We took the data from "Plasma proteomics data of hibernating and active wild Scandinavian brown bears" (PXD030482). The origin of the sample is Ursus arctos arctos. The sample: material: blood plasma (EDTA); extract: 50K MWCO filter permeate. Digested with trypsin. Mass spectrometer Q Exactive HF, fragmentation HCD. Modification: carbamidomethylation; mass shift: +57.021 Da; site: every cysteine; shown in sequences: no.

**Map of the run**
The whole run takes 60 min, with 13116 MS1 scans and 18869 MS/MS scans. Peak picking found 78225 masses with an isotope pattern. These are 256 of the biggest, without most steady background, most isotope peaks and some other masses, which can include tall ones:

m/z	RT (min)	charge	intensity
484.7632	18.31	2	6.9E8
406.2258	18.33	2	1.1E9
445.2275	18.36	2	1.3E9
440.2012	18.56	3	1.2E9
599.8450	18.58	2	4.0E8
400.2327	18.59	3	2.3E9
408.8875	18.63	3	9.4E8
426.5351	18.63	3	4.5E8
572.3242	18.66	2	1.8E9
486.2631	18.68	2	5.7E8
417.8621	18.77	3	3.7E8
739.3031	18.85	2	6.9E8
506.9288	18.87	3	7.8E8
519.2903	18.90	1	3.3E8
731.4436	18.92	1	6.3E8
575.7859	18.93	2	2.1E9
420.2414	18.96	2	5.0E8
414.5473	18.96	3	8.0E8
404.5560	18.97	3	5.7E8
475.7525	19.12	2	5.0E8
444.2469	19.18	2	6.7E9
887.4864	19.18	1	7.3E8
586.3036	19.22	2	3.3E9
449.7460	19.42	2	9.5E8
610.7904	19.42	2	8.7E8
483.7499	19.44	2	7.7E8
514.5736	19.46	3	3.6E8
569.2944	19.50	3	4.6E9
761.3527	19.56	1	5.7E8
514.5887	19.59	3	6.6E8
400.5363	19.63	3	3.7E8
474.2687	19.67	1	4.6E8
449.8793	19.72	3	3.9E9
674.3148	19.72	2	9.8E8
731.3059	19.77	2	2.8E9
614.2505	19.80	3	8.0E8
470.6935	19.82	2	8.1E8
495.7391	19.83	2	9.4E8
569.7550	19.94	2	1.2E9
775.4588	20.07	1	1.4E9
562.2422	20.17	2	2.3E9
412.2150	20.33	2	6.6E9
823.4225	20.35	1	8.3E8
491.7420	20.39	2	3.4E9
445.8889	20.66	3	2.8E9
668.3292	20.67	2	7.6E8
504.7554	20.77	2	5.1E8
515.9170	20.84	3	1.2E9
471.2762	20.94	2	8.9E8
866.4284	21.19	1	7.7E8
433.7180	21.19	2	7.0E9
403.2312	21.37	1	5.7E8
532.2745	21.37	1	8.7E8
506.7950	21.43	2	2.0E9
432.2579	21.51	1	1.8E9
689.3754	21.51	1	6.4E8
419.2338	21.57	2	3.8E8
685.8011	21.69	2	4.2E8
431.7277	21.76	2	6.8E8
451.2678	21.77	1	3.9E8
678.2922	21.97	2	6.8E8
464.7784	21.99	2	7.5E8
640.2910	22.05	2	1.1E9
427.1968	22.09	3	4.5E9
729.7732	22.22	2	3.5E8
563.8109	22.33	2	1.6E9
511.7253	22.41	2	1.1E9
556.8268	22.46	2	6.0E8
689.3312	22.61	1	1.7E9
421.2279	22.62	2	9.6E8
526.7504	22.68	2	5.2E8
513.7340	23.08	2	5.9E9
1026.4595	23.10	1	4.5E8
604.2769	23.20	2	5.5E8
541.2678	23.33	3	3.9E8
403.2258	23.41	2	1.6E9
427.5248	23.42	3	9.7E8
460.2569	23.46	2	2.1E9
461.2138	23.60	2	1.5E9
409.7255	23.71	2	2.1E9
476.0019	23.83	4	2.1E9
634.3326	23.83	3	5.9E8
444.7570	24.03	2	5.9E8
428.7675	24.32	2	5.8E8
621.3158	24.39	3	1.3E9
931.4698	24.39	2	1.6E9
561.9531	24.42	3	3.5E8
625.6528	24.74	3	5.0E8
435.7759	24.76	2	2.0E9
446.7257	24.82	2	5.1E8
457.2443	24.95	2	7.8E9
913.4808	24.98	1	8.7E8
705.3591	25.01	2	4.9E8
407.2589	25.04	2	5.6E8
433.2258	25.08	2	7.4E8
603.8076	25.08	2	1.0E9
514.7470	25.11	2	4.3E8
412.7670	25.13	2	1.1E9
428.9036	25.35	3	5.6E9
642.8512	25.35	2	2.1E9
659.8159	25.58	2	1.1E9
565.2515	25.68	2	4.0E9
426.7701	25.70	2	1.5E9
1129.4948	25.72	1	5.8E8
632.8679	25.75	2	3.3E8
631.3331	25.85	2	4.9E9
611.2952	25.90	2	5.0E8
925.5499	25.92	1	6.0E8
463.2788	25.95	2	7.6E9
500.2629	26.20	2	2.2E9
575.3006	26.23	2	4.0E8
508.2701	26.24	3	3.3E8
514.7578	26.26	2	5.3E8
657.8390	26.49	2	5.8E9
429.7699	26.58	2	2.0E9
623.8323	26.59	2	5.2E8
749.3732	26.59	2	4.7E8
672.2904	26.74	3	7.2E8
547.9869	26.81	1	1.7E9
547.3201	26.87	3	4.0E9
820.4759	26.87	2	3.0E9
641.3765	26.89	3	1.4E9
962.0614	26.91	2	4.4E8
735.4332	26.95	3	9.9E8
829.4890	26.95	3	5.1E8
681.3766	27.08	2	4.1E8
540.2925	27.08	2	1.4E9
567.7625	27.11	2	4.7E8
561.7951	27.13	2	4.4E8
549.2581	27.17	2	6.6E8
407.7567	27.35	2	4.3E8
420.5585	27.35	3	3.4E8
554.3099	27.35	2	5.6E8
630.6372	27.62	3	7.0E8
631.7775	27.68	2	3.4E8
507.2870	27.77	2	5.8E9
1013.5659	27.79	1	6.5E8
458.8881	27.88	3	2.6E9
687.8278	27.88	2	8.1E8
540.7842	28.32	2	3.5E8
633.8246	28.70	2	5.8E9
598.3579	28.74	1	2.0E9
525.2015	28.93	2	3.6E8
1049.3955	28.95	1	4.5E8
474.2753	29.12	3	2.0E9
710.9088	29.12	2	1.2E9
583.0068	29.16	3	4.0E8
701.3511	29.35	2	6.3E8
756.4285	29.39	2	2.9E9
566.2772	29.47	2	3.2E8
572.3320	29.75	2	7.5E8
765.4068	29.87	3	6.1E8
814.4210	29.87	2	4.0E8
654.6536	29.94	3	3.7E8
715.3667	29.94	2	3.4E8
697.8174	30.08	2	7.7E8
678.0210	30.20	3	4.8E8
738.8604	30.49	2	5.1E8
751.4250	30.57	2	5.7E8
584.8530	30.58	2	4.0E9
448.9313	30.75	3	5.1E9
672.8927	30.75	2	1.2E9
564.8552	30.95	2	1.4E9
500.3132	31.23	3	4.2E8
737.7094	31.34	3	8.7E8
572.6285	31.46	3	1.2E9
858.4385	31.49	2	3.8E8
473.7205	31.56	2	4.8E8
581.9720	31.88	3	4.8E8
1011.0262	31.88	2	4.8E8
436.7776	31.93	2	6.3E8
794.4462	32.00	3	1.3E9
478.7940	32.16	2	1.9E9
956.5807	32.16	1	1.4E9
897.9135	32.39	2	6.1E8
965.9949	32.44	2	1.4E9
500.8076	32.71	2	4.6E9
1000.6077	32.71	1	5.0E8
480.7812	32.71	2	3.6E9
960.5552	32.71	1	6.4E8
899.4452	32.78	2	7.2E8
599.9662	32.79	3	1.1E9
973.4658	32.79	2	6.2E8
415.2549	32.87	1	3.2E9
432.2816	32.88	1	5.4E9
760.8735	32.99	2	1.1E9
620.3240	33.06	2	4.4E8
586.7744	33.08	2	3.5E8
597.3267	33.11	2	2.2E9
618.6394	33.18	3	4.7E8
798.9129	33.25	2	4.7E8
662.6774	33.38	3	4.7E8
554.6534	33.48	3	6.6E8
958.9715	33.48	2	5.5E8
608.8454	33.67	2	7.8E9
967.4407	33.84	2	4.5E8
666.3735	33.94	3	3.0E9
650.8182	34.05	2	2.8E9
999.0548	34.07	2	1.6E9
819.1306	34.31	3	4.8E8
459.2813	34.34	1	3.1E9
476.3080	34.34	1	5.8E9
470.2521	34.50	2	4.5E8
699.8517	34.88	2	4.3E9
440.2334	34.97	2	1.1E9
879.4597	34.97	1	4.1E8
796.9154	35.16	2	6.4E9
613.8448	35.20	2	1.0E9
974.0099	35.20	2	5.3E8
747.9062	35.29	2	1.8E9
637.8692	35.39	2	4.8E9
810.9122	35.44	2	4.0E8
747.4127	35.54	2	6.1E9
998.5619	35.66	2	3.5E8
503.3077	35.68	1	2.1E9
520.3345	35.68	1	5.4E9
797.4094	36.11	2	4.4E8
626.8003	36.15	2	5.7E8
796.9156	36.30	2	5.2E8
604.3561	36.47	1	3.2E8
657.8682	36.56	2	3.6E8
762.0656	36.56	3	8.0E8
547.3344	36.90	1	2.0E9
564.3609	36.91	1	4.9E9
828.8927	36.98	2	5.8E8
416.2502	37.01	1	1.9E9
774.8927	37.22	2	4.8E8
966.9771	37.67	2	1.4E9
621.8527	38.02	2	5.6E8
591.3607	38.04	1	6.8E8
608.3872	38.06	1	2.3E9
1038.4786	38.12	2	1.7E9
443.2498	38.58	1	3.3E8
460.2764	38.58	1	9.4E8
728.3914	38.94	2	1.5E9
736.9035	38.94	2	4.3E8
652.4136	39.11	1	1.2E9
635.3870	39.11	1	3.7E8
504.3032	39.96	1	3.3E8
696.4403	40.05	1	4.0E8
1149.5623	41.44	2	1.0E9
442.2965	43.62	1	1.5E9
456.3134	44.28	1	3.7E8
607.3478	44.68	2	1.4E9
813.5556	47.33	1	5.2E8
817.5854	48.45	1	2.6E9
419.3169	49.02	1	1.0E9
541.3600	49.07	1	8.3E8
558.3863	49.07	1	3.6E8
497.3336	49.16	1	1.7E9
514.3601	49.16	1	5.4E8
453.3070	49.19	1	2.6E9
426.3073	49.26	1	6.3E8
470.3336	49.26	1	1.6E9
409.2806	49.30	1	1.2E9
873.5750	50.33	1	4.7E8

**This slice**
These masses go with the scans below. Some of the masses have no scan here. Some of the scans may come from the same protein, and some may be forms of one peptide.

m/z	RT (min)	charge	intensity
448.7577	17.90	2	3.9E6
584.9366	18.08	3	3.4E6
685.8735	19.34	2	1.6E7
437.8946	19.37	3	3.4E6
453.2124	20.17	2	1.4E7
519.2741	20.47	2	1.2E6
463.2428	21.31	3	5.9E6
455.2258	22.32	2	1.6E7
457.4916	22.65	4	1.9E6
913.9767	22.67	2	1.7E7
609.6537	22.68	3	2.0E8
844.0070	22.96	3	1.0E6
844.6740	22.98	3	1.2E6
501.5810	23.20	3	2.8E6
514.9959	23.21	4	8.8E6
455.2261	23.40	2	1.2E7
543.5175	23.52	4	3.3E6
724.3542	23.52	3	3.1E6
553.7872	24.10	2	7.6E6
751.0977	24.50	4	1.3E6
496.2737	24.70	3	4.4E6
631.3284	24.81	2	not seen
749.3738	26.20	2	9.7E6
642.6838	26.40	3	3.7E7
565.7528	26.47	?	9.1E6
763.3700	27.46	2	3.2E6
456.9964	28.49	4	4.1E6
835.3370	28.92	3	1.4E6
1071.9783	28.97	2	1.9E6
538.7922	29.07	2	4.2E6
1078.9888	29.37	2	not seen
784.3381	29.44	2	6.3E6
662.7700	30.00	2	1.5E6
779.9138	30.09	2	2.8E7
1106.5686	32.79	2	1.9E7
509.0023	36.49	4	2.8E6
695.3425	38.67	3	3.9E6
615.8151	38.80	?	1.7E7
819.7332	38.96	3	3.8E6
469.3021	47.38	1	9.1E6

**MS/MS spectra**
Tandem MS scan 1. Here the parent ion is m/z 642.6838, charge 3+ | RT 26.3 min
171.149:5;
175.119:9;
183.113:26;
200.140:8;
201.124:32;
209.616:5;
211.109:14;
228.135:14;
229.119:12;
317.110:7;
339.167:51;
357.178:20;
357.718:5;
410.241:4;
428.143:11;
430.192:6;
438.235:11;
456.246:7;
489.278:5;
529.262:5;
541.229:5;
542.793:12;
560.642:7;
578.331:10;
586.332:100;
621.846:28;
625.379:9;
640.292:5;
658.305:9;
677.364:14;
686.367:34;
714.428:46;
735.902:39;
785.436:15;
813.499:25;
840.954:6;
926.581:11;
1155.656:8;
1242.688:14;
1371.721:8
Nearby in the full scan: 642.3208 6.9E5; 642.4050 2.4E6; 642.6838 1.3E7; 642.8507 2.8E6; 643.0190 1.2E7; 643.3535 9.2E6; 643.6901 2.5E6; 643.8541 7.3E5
Possible peptides:
* EVQVVESGGDLVKPGGSLR - 75%
Fragment ions: 175.119: y1, 489.278: y5, 586.332: y6, 714.428: y7, 357.718: y7^2+, 813.499: y8, 926.581: y9, 1155.656: y12, 578.331: y12^2+, 1242.688: y13, 621.846: y13^2+, 1371.721: y14, 686.367: y14^2+, 735.902: y15^2+, 785.436: y16^2+, 229.119: b2, 357.178: b3, 456.246: b4, 677.364: y14-H2O^2+, 840.954: y17-NH3^2+, 211.109: b2-H2O, 339.167: b3-H2O, 438.235: b4-H2O, 201.124: a2, 200.140: internal-VQ-CO, 228.135: internal-VQ, 317.110: internal-SGGD

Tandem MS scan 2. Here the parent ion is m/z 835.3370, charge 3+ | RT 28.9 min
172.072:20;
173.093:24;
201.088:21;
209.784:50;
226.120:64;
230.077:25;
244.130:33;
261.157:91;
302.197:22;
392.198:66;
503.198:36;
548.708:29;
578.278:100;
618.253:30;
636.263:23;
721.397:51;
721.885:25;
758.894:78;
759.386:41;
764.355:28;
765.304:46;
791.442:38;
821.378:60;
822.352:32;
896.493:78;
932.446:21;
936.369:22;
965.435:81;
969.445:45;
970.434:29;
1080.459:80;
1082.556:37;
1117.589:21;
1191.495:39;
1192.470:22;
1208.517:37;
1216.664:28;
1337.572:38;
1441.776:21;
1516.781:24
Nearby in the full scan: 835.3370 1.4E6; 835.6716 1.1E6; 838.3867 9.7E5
Possible peptides:
* DNDKYEGNCAEQDGSGWWMNK - 99%
Fragment ions: 261.157: y2, 392.198: y3, 578.278: y4, 764.355: y5, 821.378: y6, 965.435: y8, 1080.459: y9, 1208.517: y10, 1337.572: y11, 230.077: b2, 636.263: b5, 765.304: b6, 936.369: b8, 548.708: b9^2+, 244.130: y2-NH3, 1191.495: y10-NH3, 618.253: b5-H2O, 172.072: internal-GN, 173.093: internal-AE-CO, 201.088: internal-AE

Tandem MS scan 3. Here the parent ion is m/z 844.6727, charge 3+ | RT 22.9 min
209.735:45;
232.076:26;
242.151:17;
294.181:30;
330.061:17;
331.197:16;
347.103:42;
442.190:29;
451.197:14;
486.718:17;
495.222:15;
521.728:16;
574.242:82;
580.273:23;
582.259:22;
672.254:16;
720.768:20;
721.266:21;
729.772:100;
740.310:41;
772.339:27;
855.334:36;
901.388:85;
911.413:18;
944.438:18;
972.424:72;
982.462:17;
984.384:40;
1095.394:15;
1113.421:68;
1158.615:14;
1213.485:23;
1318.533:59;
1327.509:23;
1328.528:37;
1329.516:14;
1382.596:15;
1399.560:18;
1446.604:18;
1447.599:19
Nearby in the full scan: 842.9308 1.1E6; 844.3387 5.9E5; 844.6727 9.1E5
Possible peptides:
* RQCEPTEACADVEEDCGNDFK isolated at M+2 - 99%
Fragment ions: 294.181: y2, 580.273: y5, 740.310: y6, 855.334: y7, 984.384: y8, 1113.421: y9, 1327.509: y11, 574.242: b4, 772.339: b6, 901.388: b7, 451.197: b7^2+, 972.424: b8, 486.718: b8^2+, 1318.533: b11, 1095.394: y9-H2O, 442.190: b7-H2O^2+, 1399.560: b12-H2O, 232.076: internal-AC, 347.103: internal-CAD

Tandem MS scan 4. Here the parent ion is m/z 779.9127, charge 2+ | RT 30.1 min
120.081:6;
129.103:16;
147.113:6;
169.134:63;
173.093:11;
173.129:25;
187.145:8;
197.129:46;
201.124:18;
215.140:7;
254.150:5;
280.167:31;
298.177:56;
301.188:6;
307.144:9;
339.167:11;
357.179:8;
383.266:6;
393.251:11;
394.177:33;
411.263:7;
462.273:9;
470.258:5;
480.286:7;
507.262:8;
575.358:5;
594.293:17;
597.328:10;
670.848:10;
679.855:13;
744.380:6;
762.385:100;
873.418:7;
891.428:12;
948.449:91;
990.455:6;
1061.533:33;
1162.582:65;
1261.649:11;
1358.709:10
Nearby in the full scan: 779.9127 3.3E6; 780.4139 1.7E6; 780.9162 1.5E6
Possible peptides:
* SLPVTLGEPASISCK - 99%
Fragment ions: 147.113: y1, 307.144: y2, 394.177: y3, 507.262: y4, 594.293: y5, 762.385: y7, 891.428: y8, 948.449: y9, 1061.533: y10, 1162.582: y11, 1261.649: y12, 1358.709: y13, 679.855: y13^2+, 201.124: b2, 298.177: b3, 129.103: y1-H2O, 744.380: y7-H2O, 873.418: y8-H2O, 670.848: y13-H2O^2+, 280.167: b3-H2O, 480.286: b5-H2O, 173.129: a2, 169.134: internal-PV-CO, 187.145: internal-TL-CO, 197.129: internal-PV, 215.140: internal-TL, 411.263: internal-LPVT, 597.328: internal-PVTLGE

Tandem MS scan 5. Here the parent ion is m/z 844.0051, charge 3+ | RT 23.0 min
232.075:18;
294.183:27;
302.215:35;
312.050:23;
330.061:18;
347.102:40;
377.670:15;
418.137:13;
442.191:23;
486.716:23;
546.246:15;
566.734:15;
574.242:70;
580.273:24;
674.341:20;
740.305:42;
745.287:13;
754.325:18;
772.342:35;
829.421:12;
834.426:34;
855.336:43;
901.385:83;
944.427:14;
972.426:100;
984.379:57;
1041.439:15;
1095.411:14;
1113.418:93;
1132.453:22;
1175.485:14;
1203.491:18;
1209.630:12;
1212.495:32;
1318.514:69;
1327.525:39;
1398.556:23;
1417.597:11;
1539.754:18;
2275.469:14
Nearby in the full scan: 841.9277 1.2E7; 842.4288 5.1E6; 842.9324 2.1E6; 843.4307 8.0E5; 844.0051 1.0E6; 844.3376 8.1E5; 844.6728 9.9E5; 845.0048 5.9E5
Possible peptides:
* RQCEPTEACADVEEDCGNDFK - 99%
Fragment ions: 294.183: y2, 580.273: y5, 740.305: y6, 855.336: y7, 984.379: y8, 1113.418: y9, 1212.495: y10, 1327.525: y11, 1398.556: y12, 574.242: b4, 772.342: b6, 901.385: b7, 972.426: b8, 486.716: b8^2+, 1132.453: b9, 566.734: b9^2+, 1203.491: b10, 1318.514: b11, 1417.597: b12, 1095.411: y9-H2O, 754.325: b6-H2O, 377.670: b6-H2O^2+, 442.191: b7-H2O^2+, 546.246: a4, 944.427: a8, 232.075: internal-AC, 347.102: internal-CAD

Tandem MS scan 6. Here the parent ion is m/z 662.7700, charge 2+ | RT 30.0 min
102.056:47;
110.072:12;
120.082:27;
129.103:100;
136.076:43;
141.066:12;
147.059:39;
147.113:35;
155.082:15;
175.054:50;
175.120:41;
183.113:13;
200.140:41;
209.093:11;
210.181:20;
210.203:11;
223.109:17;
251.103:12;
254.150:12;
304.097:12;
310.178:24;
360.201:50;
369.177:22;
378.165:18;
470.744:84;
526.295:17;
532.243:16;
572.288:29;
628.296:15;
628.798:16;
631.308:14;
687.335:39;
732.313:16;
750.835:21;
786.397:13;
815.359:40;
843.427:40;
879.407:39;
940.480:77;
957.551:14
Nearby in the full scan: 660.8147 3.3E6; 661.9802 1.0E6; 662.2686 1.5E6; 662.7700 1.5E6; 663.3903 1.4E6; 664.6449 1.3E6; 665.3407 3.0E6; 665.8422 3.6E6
Possible peptides: no confident match

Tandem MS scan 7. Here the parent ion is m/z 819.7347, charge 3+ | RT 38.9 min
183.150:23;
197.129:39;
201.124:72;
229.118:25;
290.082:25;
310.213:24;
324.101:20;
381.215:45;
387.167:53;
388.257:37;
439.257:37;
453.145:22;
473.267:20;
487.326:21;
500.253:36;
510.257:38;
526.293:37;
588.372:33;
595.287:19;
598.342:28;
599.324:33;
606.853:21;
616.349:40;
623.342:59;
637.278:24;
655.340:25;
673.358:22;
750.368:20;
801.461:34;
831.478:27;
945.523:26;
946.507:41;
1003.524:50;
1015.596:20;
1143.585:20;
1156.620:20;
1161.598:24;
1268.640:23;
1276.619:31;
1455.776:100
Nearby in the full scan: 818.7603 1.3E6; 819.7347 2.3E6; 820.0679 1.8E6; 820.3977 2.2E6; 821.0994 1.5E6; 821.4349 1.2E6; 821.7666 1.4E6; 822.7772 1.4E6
Possible peptides:
* QQFLVYCEIDGTGN[Deamidated]GWTVLQK - 85%
Fragment ions: 388.257: y3, 487.326: y4, 588.372: y5, 831.478: y7, 946.507: y8, 1003.524: y9, 1161.598: y11, 1276.619: y12, 616.349: b5, 1143.585: y11-H2O, 387.167: b3-NH3, 500.253: b4-NH3, 598.342: b5-H2O, 599.324: b5-NH3, 453.145: internal-YCE

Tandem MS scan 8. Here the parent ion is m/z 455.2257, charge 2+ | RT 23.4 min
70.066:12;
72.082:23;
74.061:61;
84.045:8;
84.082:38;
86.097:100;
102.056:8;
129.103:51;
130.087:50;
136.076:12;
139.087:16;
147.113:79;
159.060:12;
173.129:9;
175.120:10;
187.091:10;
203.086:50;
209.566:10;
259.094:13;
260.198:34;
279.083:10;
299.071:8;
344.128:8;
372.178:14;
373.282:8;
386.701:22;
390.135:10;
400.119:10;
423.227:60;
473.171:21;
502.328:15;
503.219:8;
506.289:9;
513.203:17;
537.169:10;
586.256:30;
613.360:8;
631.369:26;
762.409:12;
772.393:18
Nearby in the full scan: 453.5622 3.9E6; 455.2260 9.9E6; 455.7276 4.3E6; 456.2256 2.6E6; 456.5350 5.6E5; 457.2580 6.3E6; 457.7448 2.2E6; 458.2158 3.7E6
Possible peptides:
* M[Oxidation]MEEIIK - 95%
Fragment ions: 147.113: y1, 260.198: y2, 373.282: y3, 502.328: y4, 631.369: y5, 762.409: y6, 279.083: b2, 537.169: b4, 129.103: y1-H2O, 130.087: y1-NH3, 613.360: y5-H2O, 344.128: b3-CH4SO, 473.171: b4-CH4SO, 586.256: b5-CH4SO, 423.227: precursor-CH4SO^2+, 372.178: internal-EEI, 390.135: internal-MEE, 503.219: internal-MEEI, 84.045: immonium E-H2O, 84.082: immonium K-NH3, 86.097: immonium L/I, 102.056: immonium E

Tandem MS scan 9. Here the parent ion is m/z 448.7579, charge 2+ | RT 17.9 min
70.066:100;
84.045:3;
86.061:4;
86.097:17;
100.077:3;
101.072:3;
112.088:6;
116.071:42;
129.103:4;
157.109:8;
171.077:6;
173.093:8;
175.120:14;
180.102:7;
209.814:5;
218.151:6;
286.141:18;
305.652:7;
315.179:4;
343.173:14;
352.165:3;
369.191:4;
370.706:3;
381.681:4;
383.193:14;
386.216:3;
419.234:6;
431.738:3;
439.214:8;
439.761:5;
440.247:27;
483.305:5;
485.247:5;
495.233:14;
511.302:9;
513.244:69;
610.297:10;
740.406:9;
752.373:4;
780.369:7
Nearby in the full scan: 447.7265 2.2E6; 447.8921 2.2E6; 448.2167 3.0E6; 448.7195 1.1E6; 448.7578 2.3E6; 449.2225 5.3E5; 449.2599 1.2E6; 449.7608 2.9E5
Possible peptides: unknown

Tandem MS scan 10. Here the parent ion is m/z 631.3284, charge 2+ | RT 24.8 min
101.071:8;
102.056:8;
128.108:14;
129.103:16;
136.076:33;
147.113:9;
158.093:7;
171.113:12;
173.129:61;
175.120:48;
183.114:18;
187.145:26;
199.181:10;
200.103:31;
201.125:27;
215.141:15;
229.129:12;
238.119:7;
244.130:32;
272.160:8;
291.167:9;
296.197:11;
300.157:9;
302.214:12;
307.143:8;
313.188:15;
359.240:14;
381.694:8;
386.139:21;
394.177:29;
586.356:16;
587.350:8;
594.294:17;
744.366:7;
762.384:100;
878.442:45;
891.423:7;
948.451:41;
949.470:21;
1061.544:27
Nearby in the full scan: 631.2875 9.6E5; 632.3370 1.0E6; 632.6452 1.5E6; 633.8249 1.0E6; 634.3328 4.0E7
Relative to scan 4, this peptide measures about 297.17 Da lighter. Recurring here: scan 4's y1, y2, y3, y5, y7, y8, y9 and y10.
Possible peptides:
* VTLGEPASISCK - 99%
Fragment ions: 147.113: y1, 307.143: y2, 394.177: y3, 594.294: y5, 762.384: y7, 381.694: y7^2+, 891.423: y8, 948.451: y9, 1061.544: y10, 201.125: b2, 129.103: y1-H2O, 744.366: y7-H2O, 183.114: b2-H2O, 296.197: b3-H2O, 173.129: a2, 171.113: internal-LG, 187.145: internal-TL-CO, 215.141: internal-TL, 272.160: internal-TLG, 300.157: internal-LGE, 102.056: immonium E

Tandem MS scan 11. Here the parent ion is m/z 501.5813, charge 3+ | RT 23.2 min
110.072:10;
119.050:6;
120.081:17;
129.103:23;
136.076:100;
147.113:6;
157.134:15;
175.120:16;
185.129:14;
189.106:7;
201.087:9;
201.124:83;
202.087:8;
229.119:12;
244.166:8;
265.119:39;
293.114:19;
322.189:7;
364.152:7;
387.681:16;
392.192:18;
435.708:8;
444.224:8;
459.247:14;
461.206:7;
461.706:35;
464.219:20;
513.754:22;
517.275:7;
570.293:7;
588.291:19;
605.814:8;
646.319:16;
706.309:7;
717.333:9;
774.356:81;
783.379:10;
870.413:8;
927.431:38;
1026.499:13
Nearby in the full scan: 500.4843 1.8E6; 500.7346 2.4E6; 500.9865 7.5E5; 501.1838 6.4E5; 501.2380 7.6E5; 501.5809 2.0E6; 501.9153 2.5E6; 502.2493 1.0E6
Possible peptides:
* YEALVGSHES[Formyl]NIR - 85%
Fragment ions: 175.120: y1, 517.275: y4, 646.319: y5, 783.379: y6, 392.192: y6^2+, 870.413: y7, 435.708: y7^2+, 927.431: y8, 464.219: y8^2+, 1026.499: y9, 513.754: y9^2+, 570.293: y10^2+, 605.814: y11^2+, 293.114: b2, 364.152: b3, 265.119: a2, 157.134: internal-AL-CO, 185.129: internal-AL, 201.087: internal-EA, 110.072: immonium H, 136.076: immonium Y

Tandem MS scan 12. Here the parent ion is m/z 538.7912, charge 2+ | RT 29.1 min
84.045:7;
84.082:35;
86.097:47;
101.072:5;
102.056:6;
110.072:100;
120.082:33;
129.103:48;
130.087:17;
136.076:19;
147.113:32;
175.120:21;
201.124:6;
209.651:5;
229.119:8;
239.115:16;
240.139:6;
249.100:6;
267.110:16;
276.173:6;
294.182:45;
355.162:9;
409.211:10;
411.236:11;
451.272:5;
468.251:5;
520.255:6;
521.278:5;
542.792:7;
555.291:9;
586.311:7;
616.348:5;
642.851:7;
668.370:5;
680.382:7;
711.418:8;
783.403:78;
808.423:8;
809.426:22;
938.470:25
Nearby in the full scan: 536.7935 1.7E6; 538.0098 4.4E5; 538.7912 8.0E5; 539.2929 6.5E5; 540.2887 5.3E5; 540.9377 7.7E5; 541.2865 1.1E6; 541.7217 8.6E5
Possible peptides:
* [Delta:H(2)C(2)]-RLDGSLDFK - 80%
Fragment ions: 147.113: y1, 294.182: y2, 409.211: y3, 411.236: b3, 555.291: b5, 668.370: b6, 783.403: b7, 129.103: y1-H2O, 130.087: y1-NH3, 276.173: y2-H2O, 201.124: internal-SL, 229.119: internal-LD, 84.082: immonium K-NH3, 86.097: immonium L/I, 120.082: immonium F

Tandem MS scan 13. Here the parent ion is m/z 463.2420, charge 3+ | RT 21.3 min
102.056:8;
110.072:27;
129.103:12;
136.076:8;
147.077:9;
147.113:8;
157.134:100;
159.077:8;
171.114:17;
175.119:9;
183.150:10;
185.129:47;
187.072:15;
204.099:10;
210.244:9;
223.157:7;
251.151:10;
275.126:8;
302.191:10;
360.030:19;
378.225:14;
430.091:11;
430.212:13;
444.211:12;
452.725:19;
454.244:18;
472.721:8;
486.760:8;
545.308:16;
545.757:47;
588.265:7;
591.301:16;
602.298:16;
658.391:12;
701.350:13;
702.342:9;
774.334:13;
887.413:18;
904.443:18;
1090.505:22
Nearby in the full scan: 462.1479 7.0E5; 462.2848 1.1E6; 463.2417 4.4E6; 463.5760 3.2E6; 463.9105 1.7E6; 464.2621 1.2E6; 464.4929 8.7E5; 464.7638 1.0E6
Possible peptides:
* LAIGEGQQHHLGGA - 99%
Fragment ions: 147.077: y2, 204.099: y3, 454.244: y5, 591.301: y6, 904.443: y9, 452.725: y9^2+, 1090.505: y11, 545.757: y11^2+, 602.298: y12^2+, 185.129: b2, 887.413: y9-NH3, 444.211: y9-NH3^2+, 157.134: a2, 159.077: internal-GE-CO, 171.114: internal-IG, 187.072: internal-GE, 223.157: internal-HL-CO, 251.151: internal-HL, 275.126: internal-HH, 102.056: immonium E, 110.072: immonium H

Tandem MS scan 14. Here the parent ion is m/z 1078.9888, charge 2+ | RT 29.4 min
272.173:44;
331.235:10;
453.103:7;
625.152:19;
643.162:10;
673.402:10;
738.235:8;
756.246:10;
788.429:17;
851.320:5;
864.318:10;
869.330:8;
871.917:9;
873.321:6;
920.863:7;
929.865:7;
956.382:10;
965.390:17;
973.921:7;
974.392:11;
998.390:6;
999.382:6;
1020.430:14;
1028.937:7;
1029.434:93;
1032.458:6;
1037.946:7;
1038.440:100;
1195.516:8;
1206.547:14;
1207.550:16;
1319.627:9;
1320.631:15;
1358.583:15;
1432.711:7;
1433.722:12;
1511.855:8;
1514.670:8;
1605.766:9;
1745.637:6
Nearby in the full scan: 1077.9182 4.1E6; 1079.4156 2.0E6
Possible peptides: none found

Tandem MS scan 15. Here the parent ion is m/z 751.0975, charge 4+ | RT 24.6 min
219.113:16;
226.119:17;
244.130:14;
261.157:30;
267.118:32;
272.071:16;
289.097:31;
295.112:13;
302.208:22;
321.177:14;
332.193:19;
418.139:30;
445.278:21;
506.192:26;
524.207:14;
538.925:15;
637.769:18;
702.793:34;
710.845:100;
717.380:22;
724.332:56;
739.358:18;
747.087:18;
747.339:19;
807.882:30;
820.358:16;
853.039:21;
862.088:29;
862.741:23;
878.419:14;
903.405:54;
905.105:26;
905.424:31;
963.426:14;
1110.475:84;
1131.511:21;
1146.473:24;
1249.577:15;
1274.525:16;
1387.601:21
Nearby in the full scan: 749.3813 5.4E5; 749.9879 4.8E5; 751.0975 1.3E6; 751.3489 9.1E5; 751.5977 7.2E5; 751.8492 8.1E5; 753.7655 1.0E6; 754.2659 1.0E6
Possible peptides:
* CQEPCRDTVQIHDITGKDCQDIANK - 99%
Fragment ions: 261.157: y2, 332.193: y3, 445.278: y4, 963.426: y8, 1249.577: y11, 739.358: y13^2+, 807.882: y14^2+, 538.925: y14^3+, 862.088: y22^3+, 905.105: y23^3+, 289.097: b2, 418.139: b3, 524.207: b8^2+, 1146.473: b9, 1274.525: b10, 637.769: b10^2+, 1387.601: b11, 820.358: b13^2+, 853.039: b21^3+, 244.130: y2-NH3, 1131.511: y10-NH3, 272.071: b2-NH3

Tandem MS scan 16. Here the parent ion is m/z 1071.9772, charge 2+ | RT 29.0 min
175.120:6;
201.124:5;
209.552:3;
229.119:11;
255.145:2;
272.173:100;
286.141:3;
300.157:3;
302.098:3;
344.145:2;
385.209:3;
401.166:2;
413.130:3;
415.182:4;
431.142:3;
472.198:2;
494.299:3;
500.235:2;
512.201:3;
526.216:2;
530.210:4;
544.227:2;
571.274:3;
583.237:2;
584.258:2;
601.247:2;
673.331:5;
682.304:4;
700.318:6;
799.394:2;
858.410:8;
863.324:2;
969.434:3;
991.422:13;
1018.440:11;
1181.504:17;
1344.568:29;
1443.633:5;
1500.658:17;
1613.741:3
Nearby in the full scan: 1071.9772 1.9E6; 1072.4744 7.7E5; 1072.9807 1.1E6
Possible peptides:
* VEADDLGVYYCGQGTQDPR - 99%
Fragment ions: 175.120: y1, 272.173: y2, 673.331: y6, 858.410: y8, 1018.440: y9, 1181.504: y10, 1344.568: y11, 1443.633: y12, 1500.658: y13, 1613.741: y14, 229.119: b2, 300.157: b3, 415.182: b4, 530.210: b5, 700.318: b7, 799.394: b8, 255.145: y2-NH3, 512.201: b5-H2O, 682.304: b7-H2O, 201.124: a2, 286.141: internal-DLG, 302.098: internal-ADD, 344.145: internal-DDL, 385.209: internal-DLGV, 401.166: internal-DDLG, 431.142: internal-EADD

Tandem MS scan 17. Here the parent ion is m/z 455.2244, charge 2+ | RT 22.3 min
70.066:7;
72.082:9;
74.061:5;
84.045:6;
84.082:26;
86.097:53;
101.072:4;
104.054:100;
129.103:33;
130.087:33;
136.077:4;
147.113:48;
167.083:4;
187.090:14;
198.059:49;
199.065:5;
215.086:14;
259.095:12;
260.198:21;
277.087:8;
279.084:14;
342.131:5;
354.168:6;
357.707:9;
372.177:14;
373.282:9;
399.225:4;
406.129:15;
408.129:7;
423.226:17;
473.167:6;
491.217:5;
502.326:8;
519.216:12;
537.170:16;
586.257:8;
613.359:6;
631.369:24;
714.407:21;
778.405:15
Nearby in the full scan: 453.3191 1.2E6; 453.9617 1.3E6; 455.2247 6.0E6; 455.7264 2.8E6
Same precursor as scan 8. A modification may sit on another residue here, which would move the fragments between the two sites. Recurring here: scan 8's b2, b4, y1, y2, y3, y4 and y5.
Possible peptides:
* MM[Oxidation]EEIIK - 90%
* M[Oxidation]MEEIIK - 10%
The site of the modification is ambiguous.
Fragment ions under the best match: 147.113: y1, 260.198: y2, 373.282: y3, 502.326: y4, 631.369: y5, 778.405: y6, 279.084: b2, 408.129: b3, 537.170: b4, 129.103: y1-H2O, 130.087: y1-NH3, 613.359: y5-H2O, 714.407: y6-CH4SO, 215.086: b2-CH4SO, 586.257: b5-CH4SO, 423.226: precursor-CH4SO^2+, 259.095: internal-EE, 277.087: internal-M[Oxidation]E, 354.168: internal-EEI-H2O, 372.177: internal-EEI, 406.129: internal-M[Oxidation]EE, 519.216: internal-M[Oxidation]EEI, 84.045: immonium E-H2O, 84.082: immonium K-NH3, 86.097: immonium L/I, 104.054: immonium M

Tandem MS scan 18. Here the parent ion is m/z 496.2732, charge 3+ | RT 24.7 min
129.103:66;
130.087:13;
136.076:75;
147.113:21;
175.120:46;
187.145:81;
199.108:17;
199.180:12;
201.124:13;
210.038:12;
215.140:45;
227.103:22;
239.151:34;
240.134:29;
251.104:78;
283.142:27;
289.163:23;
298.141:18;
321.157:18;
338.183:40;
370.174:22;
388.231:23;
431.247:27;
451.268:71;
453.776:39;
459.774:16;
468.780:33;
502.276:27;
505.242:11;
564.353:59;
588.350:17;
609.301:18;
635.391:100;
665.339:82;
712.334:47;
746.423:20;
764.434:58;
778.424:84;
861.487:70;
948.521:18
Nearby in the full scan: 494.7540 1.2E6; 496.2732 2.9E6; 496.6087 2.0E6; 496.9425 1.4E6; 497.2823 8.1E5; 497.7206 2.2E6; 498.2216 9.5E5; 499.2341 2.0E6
Possible peptides: no confident match

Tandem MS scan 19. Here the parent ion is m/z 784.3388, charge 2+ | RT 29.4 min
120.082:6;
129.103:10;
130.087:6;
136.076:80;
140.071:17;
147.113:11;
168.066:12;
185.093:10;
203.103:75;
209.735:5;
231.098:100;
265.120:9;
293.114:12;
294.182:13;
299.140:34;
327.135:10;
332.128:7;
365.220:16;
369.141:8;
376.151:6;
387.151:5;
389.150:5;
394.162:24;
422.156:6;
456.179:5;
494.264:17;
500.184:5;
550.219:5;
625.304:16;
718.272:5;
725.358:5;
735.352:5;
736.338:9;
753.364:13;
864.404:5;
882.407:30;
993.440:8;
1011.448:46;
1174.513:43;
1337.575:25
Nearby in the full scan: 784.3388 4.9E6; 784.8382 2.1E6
Possible peptides:
* TEYYEEQMEAFK - 99%
Fragment ions: 147.113: y1, 294.182: y2, 365.220: y3, 494.264: y4, 625.304: y5, 753.364: y6, 882.407: y7, 1011.448: y8, 1174.513: y9, 1337.575: y10, 231.098: b2, 394.162: b3, 129.103: y1-H2O, 130.087: y1-NH3, 735.352: y6-H2O, 736.338: y6-NH3, 993.440: y8-H2O, 376.151: b3-H2O, 203.103: a2, 265.120: internal-EY-CO, 293.114: internal-EY, 299.140: internal-YY-CO, 327.135: internal-YY, 332.128: internal-MEA, 369.141: internal-EEQ-H2O, 387.151: internal-EEQ, 389.150: internal-EQM, 422.156: internal-YEE, 456.179: internal-EYY, 550.219: internal-YEEQ, 120.082: immonium F, 136.076: immonium Y

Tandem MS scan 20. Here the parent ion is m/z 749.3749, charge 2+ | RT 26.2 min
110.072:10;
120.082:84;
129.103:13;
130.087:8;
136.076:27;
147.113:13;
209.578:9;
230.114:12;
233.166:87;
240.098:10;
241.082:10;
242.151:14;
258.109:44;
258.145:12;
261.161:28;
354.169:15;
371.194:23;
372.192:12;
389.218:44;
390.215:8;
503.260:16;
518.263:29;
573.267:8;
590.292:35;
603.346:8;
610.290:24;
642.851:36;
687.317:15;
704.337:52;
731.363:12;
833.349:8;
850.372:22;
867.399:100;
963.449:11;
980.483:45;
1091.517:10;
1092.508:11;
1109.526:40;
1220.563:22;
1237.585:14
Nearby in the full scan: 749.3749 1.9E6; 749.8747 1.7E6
Possible peptides:
* FLQEIYNSNNQK - 99%
Fragment ions: 147.113: y1, 503.260: y4, 590.292: y5, 704.337: y6, 867.399: y7, 980.483: y8, 1237.585: y10, 261.161: b2, 389.218: b3, 518.263: b4, 1109.526: b9, 129.103: y1-H2O, 130.087: y1-NH3, 258.145: y2-NH3, 573.267: y5-NH3, 850.372: y7-NH3, 963.449: y8-NH3, 1220.563: y10-NH3, 610.290: y10-H2O^2+, 372.192: b3-NH3, 1091.517: b9-H2O, 1092.508: b9-NH3, 233.166: a2, 230.114: internal-QE-CO, 240.098: internal-QE-H2O, 242.151: internal-LQ, 258.109: internal-QE, 371.194: internal-LQE, 120.082: immonium F, 136.076: immonium Y

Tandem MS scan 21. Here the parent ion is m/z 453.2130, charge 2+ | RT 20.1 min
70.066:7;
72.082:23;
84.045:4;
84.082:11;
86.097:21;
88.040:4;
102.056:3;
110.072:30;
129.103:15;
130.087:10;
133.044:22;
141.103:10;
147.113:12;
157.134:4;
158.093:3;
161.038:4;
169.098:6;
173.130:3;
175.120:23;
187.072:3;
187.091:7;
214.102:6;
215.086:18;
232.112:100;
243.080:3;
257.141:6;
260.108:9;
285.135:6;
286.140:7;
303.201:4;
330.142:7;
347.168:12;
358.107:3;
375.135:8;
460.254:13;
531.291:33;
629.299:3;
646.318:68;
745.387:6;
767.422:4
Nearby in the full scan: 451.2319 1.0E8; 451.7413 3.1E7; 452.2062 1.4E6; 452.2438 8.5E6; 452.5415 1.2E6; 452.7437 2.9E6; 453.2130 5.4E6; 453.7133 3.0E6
Possible peptides:
* CVDALGDR - 99%
Fragment ions: 175.120: y1, 347.168: y3, 460.254: y4, 531.291: y5, 646.318: y6, 745.387: y7, 260.108: b2, 375.135: b3, 158.093: y1-NH3, 330.142: y3-NH3, 257.141: y5-H2O^2+, 133.044: a1, 232.112: a2, 187.072: internal-DA, 286.140: internal-VDA, 72.082: immonium V, 86.097: immonium L/I, 88.040: immonium D

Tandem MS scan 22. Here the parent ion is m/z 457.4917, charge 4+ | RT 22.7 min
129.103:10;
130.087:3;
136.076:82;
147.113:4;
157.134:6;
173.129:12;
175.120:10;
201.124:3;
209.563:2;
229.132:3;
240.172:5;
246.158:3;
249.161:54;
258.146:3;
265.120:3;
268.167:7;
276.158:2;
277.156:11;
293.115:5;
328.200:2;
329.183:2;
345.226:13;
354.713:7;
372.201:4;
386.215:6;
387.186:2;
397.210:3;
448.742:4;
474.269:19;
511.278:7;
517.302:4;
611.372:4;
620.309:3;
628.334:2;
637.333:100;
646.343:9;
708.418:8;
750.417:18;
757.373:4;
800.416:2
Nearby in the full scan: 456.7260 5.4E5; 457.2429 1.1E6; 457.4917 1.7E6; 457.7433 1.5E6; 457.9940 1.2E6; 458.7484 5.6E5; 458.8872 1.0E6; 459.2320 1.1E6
Possible peptides:
* SIQVTYNPSEPPKPNR - 90%
Fragment ions: 175.120: y1, 386.215: y3, 708.418: y6, 354.713: y6^2+, 511.278: y9^2+, 201.124: b2, 329.183: b3, 173.129: a2, 136.076: immonium Y

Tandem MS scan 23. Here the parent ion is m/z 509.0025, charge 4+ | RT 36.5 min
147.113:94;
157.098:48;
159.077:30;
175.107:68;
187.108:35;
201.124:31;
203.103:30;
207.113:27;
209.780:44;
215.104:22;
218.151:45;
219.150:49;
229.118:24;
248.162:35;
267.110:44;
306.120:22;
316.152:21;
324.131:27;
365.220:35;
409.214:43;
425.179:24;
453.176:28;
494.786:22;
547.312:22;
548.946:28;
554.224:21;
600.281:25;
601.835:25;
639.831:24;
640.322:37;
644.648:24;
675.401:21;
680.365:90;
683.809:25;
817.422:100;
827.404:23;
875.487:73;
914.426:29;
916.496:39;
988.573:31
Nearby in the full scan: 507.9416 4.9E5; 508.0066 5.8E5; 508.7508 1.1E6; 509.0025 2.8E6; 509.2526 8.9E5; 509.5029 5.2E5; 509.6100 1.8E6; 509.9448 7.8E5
Possible peptides: none found

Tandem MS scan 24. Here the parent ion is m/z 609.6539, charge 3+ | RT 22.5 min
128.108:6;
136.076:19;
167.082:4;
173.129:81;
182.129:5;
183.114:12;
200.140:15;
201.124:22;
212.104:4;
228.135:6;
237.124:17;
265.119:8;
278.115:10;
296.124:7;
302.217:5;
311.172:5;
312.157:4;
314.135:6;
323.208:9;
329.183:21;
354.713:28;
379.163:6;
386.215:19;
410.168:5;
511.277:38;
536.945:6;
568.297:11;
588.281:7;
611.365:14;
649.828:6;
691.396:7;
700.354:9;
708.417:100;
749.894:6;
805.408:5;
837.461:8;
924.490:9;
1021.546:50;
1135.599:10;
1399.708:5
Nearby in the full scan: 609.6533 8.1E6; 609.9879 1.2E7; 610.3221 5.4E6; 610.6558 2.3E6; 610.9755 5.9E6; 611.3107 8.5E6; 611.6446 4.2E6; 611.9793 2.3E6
The same neutral mass as scan 22, at another charge and at about the same time. Recurring here: that scan's b2, b3, y3, y6, y6^2+ and y9^2+.
Possible peptides:
* SIQVTYNPSEPPKPNR - 99%
Fragment ions: 386.215: y3, 611.365: y5, 708.417: y6, 354.713: y6^2+, 837.461: y7, 924.490: y8, 1021.546: y9, 511.277: y9^2+, 1135.599: y10, 568.297: y10^2+, 649.828: y11^2+, 1399.708: y12, 700.354: y12^2+, 749.894: y13^2+, 201.124: b2, 329.183: b3, 691.396: y6-NH3, 805.408: y14-NH3^2+, 183.114: b2-H2O, 311.172: b3-H2O, 312.157: b3-NH3, 173.129: a2, 200.140: internal-QV-CO, 212.104: internal-NP, 228.135: internal-QV, 237.124: internal-TY-CO, 265.119: internal-TY, 278.115: internal-YN, 296.124: internal-PSE-H2O, 314.135: internal-PSE, 323.208: internal-PPK, 379.163: internal-TYN, 136.076: immonium Y

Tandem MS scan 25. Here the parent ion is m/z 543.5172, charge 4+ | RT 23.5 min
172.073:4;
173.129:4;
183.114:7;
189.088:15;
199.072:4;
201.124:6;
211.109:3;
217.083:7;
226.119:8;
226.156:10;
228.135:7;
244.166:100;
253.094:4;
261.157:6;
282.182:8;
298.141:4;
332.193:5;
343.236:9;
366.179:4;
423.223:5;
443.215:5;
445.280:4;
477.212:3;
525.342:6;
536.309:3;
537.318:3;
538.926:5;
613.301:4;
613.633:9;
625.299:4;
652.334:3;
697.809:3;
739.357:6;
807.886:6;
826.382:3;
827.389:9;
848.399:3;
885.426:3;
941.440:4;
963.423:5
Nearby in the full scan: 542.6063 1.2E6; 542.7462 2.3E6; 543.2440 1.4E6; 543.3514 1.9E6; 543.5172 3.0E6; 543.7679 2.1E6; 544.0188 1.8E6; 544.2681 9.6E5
Against scan 15, the neutral mass is about 830.32 Da lighter. Recurring here: that scan's y2, y3, y4, y8, y13^2+, y14^2+ and y14^3+.
Possible peptides:
* DTVQIHDITGKDCQDIANK - 99%
Fragment ions: 261.157: y2, 332.193: y3, 445.280: y4, 848.399: y7, 963.423: y8, 625.299: y11^2+, 739.357: y13^2+, 807.886: y14^2+, 538.926: y14^3+, 652.334: y17^3+, 217.083: b2, 199.072: b2-H2O, 298.141: b3-H2O, 189.088: a2, 366.179: internal-IHD

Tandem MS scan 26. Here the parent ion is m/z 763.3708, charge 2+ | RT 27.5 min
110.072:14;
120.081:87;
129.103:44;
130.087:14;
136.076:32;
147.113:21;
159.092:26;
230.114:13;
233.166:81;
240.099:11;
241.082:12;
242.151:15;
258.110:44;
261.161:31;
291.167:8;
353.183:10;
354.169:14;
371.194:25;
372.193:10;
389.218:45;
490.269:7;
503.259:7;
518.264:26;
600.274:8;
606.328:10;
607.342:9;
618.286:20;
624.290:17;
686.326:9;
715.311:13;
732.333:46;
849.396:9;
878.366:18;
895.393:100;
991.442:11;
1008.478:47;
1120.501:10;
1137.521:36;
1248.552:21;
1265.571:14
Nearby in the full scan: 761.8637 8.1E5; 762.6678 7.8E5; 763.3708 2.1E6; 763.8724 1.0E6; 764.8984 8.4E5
Against scan 20, the neutral mass is about 27.99 Da heavier. The peaks in common include that scan's b2, b3, b4, y1 and y4. Shifted by that mass: scan 20's b9 to 1137.521, y5 to 618.286, y6 to 732.333, y7 to 895.393, y8 to 1008.478.
Possible peptides:
* FLQEIYNS[Formyl]NNQK - 90%
Fragment ions: 147.113: y1, 503.259: y4, 618.286: y5, 732.333: y6, 895.393: y7, 1008.478: y8, 1265.571: y10, 261.161: b2, 389.218: b3, 518.264: b4, 1137.521: b9, 129.103: y1-H2O, 130.087: y1-NH3, 600.274: y5-H2O, 878.366: y7-NH3, 991.442: y8-NH3, 1248.552: y10-NH3, 624.290: y10-H2O^2+, 372.193: b3-NH3, 1120.501: b9-NH3, 233.166: a2, 490.269: a4, 230.114: internal-QE-CO, 240.099: internal-QE-H2O, 242.151: internal-LQ, 258.110: internal-QE, 353.183: internal-LQE-H2O, 371.194: internal-LQE, 120.081: immonium F, 136.076: immonium Y

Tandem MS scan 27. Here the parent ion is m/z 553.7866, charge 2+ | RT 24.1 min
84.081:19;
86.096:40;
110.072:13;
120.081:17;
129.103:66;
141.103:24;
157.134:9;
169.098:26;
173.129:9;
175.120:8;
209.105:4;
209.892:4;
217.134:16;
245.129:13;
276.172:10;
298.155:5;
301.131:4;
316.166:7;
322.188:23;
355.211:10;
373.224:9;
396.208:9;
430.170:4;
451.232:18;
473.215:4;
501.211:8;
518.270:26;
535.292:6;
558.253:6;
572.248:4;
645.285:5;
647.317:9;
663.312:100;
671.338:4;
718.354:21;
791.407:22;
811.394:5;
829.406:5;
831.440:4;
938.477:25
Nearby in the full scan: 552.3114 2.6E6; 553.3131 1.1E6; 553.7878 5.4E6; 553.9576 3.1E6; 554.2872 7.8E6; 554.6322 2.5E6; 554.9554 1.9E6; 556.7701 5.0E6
Possible peptides:
* APFKPDEFR - 99%
Fragment ions: 175.120: y1, 322.188: y2, 451.232: y3, 663.312: y5, 791.407: y6, 396.208: y6^2+, 938.477: y7, 518.270: y8^2+, 169.098: b2, 316.166: b3, 298.155: b3-H2O, 141.103: a2, 217.134: internal-PF-CO, 245.129: internal-PF, 276.172: internal-FK, 373.224: internal-PFK, 84.081: immonium K-NH3, 120.081: immonium F

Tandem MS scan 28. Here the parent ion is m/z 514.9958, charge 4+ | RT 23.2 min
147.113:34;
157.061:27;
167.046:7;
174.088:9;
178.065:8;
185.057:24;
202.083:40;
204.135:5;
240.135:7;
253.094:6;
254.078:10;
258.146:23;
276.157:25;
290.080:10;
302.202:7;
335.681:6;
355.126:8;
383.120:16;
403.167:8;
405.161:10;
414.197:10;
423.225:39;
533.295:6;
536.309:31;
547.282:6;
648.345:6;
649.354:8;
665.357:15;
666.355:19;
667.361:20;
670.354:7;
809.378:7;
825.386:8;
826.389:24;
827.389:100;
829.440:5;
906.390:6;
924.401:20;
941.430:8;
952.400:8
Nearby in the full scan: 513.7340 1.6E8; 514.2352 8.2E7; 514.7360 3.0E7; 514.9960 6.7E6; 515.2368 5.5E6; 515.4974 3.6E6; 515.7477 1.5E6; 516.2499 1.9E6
Possible peptides:
* CQEPCRDTVQIHDITGK - 90%
Fragment ions: 147.113: y1, 204.135: y2, 533.295: y5, 670.354: y6, 335.681: y6^2+, 547.282: y14^3+, 258.146: y5-H2O^2+
Looks chimeric with: SNCELFEK (2+, m/z 513.73): 202.083: b2, 276.157: y2, 423.225: y3, 536.309: y4, 665.357: y5, 825.386: y6

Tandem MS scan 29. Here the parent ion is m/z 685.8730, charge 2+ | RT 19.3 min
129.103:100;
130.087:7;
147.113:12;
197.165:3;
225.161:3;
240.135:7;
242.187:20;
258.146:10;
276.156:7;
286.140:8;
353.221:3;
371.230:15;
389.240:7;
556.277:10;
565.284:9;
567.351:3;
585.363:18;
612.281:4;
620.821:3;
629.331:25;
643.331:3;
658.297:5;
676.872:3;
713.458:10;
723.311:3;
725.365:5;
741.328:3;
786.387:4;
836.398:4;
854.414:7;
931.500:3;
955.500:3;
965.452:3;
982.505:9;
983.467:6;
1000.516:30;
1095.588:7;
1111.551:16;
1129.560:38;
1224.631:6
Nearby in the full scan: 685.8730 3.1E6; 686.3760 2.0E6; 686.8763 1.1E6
Possible peptides:
* [Delta:H(2)C(2)]-HYLDINTVLEK - 35%
Fragment ions: 147.113: y1, 276.156: y2, 389.240: y3, 982.505: b8, 1095.588: b9, 1224.631: b10, 129.103: y1-H2O, 130.087: y1-NH3, 258.146: y2-H2O, 371.230: y3-H2O, 676.872: precursor-H2O^2+

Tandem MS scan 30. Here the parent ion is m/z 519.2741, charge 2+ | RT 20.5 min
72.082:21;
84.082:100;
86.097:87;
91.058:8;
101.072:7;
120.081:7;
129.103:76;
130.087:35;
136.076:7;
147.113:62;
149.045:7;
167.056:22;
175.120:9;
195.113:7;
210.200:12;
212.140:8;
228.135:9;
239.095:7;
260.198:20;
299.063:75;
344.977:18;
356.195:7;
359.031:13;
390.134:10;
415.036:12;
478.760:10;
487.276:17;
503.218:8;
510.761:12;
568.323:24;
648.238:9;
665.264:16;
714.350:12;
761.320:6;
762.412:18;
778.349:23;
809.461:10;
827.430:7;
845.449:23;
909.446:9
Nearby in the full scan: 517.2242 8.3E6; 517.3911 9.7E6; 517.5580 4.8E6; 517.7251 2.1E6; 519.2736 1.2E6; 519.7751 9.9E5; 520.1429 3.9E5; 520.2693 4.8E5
Against scan 8, this peptide measures about 128.10 Da heavier. Shared peaks include that scan's y1, y2 and y6. Moved by the same mass: that scan's b4 to 665.264 (b5 here).
Possible peptides:
* KM[Oxidation]MEEIIK - 95%
* KMM[Oxidation]EEIIK - 5%
The site of the modification is ambiguous.
Fragment ions under the best match: 147.113: y1, 260.198: y2, 762.412: y6, 909.446: y7, 665.264: b5, 778.349: b6, 129.103: y1-H2O, 130.087: y1-NH3, 845.449: y7-CH4SO, 212.140: b2-CH4SO, 648.238: b5-NH3, 714.350: b6-CH4SO, 761.320: b6-NH3, 827.430: b7-CH4SO, 487.276: precursor-CH4SO^2+, 510.761: precursor-NH3^2+, 390.134: internal-MEE, 503.218: internal-MEEI, 84.082: immonium K-NH3, 86.097: immonium L/I

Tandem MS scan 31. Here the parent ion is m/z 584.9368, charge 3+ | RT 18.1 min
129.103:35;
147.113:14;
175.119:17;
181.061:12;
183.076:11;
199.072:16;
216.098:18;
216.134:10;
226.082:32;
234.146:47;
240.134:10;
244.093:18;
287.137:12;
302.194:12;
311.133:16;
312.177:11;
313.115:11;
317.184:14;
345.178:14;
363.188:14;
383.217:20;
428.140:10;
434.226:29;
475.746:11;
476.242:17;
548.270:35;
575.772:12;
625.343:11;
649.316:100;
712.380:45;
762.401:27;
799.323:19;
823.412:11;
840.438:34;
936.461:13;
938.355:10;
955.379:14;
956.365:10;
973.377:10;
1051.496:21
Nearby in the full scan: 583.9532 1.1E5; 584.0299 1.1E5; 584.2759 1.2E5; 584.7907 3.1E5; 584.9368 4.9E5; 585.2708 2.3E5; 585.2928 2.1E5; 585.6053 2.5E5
Possible peptides:
* ENSDQKDSSLTNAESK - 99%
Fragment ions: 147.113: y1, 234.146: y2, 363.188: y3, 434.226: y4, 548.270: y5, 649.316: y6, 762.401: y7, 936.461: y9, 1051.496: y10, 244.093: b2, 129.103: y1-H2O, 216.134: y2-H2O, 345.178: y3-H2O, 226.082: b2-H2O, 313.115: b3-H2O, 428.140: b4-H2O, 799.323: b7-H2O, 216.098: a2, 287.137: internal-TNA

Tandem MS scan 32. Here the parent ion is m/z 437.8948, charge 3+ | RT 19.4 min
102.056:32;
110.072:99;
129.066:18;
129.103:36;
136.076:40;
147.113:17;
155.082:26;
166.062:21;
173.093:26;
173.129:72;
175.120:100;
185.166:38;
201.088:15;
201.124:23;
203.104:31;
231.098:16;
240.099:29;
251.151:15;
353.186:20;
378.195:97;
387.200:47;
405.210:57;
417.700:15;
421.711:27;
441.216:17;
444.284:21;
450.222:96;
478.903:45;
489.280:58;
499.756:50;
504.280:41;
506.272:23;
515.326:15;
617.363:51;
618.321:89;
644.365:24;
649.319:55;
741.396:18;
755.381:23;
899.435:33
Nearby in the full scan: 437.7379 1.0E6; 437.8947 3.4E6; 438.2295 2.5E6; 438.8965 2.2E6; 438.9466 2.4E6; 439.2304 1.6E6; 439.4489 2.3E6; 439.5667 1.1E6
Possible peptides:
* EALVGSHESNIR - 99%
Fragment ions: 175.120: y1, 489.280: y4, 618.321: y5, 755.381: y6, 378.195: y6^2+, 421.711: y7^2+, 899.435: y8, 450.222: y8^2+, 499.756: y9^2+, 201.088: b2, 441.216: y8-H2O^2+, 102.056: a1, 173.093: a2, 110.072: immonium H

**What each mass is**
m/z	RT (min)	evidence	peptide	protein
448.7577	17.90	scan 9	unlabelled	-
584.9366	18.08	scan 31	ENSDQKDSSLTNAESK	Complement component C9 (A0A384C7Q7)
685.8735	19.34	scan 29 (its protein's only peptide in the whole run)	[Delta:H(2)C(2)]-HYLDINTVLEK (only a guess)	RNF213, if the peptide is right (rests on one peptide)
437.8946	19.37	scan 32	EALVGSHESNIR	FGG
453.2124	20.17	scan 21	CVDALGDR	Complement component C9 (A0A384C7Q7)
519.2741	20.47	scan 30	KM[Oxidation]MEEIIK (site uncertain)	FGG
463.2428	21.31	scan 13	LAIGEGQQHHLGGA	FGG
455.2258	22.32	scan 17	MM[Oxidation]EEIIK (site uncertain)	FGG
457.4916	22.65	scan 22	SIQVTYNPSEPPKPNR	FGG
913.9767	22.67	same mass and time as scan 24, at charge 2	SIQVTYNPSEPPKPNR	FGG
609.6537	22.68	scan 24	SIQVTYNPSEPPKPNR	FGG
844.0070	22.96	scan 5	RQCEPTEACADVEEDCGNDFK	Complement component C9 (A0A384C7Q7)
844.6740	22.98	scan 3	RQCEPTEACADVEEDCGNDFK isolated at M+2	Complement component C9 (A0A384C7Q7)
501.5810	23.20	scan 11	YEALVGSHES[Formyl]NIR	FGG
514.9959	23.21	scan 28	CQEPCRDTVQIHDITGK	FGG
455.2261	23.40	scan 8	M[Oxidation]MEEIIK	FGG
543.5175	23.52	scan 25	DTVQIHDITGKDCQDIANK	FGG
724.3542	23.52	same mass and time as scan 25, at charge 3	DTVQIHDITGKDCQDIANK	FGG
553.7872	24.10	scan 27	APFKPDEFR	HRG
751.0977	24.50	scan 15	CQEPCRDTVQIHDITGKDCQDIANK	FGG
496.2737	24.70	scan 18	unlabelled	-
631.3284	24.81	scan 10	VTLGEPASISCK	Ig-like domain-containing protein (A0A452TSB7)
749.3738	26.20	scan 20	FLQEIYNSNNQK	FGG
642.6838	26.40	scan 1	EVQVVESGGDLVKPGGSLR (uncertain)	-
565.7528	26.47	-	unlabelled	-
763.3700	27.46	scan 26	FLQEIYNS[Formyl]NNQK	FGG
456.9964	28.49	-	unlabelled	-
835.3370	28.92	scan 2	DNDKYEGNCAEQDGSGWWMNK	FGG
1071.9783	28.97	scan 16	VEADDLGVYYCGQGTQDPR	Ig-like domain-containing protein (A0A452TSB7)
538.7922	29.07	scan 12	[Delta:H(2)C(2)]-RLDGSLDFK (uncertain)	FGG, if the peptide is right
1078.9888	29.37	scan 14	unlabelled	-
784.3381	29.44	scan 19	TEYYEEQMEAFK	Complement component C9 (A0A384C7Q7)
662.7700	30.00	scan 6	unlabelled	-
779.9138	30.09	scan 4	SLPVTLGEPASISCK	Ig-like domain-containing protein (A0A452TSB7)
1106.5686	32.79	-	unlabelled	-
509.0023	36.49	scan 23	unlabelled	-
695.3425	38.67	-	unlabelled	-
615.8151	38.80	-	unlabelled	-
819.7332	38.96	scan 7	QQFLVYCEIDGTGN[Deamidated]GWTVLQK	FGG
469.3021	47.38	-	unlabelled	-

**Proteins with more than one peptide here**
- Scans 2, 7, 8, 11, 13, 15, 17, 20, 22, 24, 25, 26, 28, 30 and 32: 12 peptides of Fibrinogen gamma chain (FGG, A0A452RFM3, Ursus americanus). These scans cover residues 89-104, 114-146, 161-185, 202-222, 344-364 and 418-431 of its 437 residues. Scan 12 may belong here too.
- Scans 3, 5, 19, 21 and 31: 4 peptides of Complement component C9 (C9, A0A384C7Q7, Ursus maritimus). These scans cover residues 78-106, 214-225 and 258-273 of its 570 residues.
- Scans 4, 10 and 16: 3 peptides of Ig-like domain-containing protein (A0A452TSB7, Ursus maritimus). These scans cover residues 30-44 and 103-121 of its 151 residues.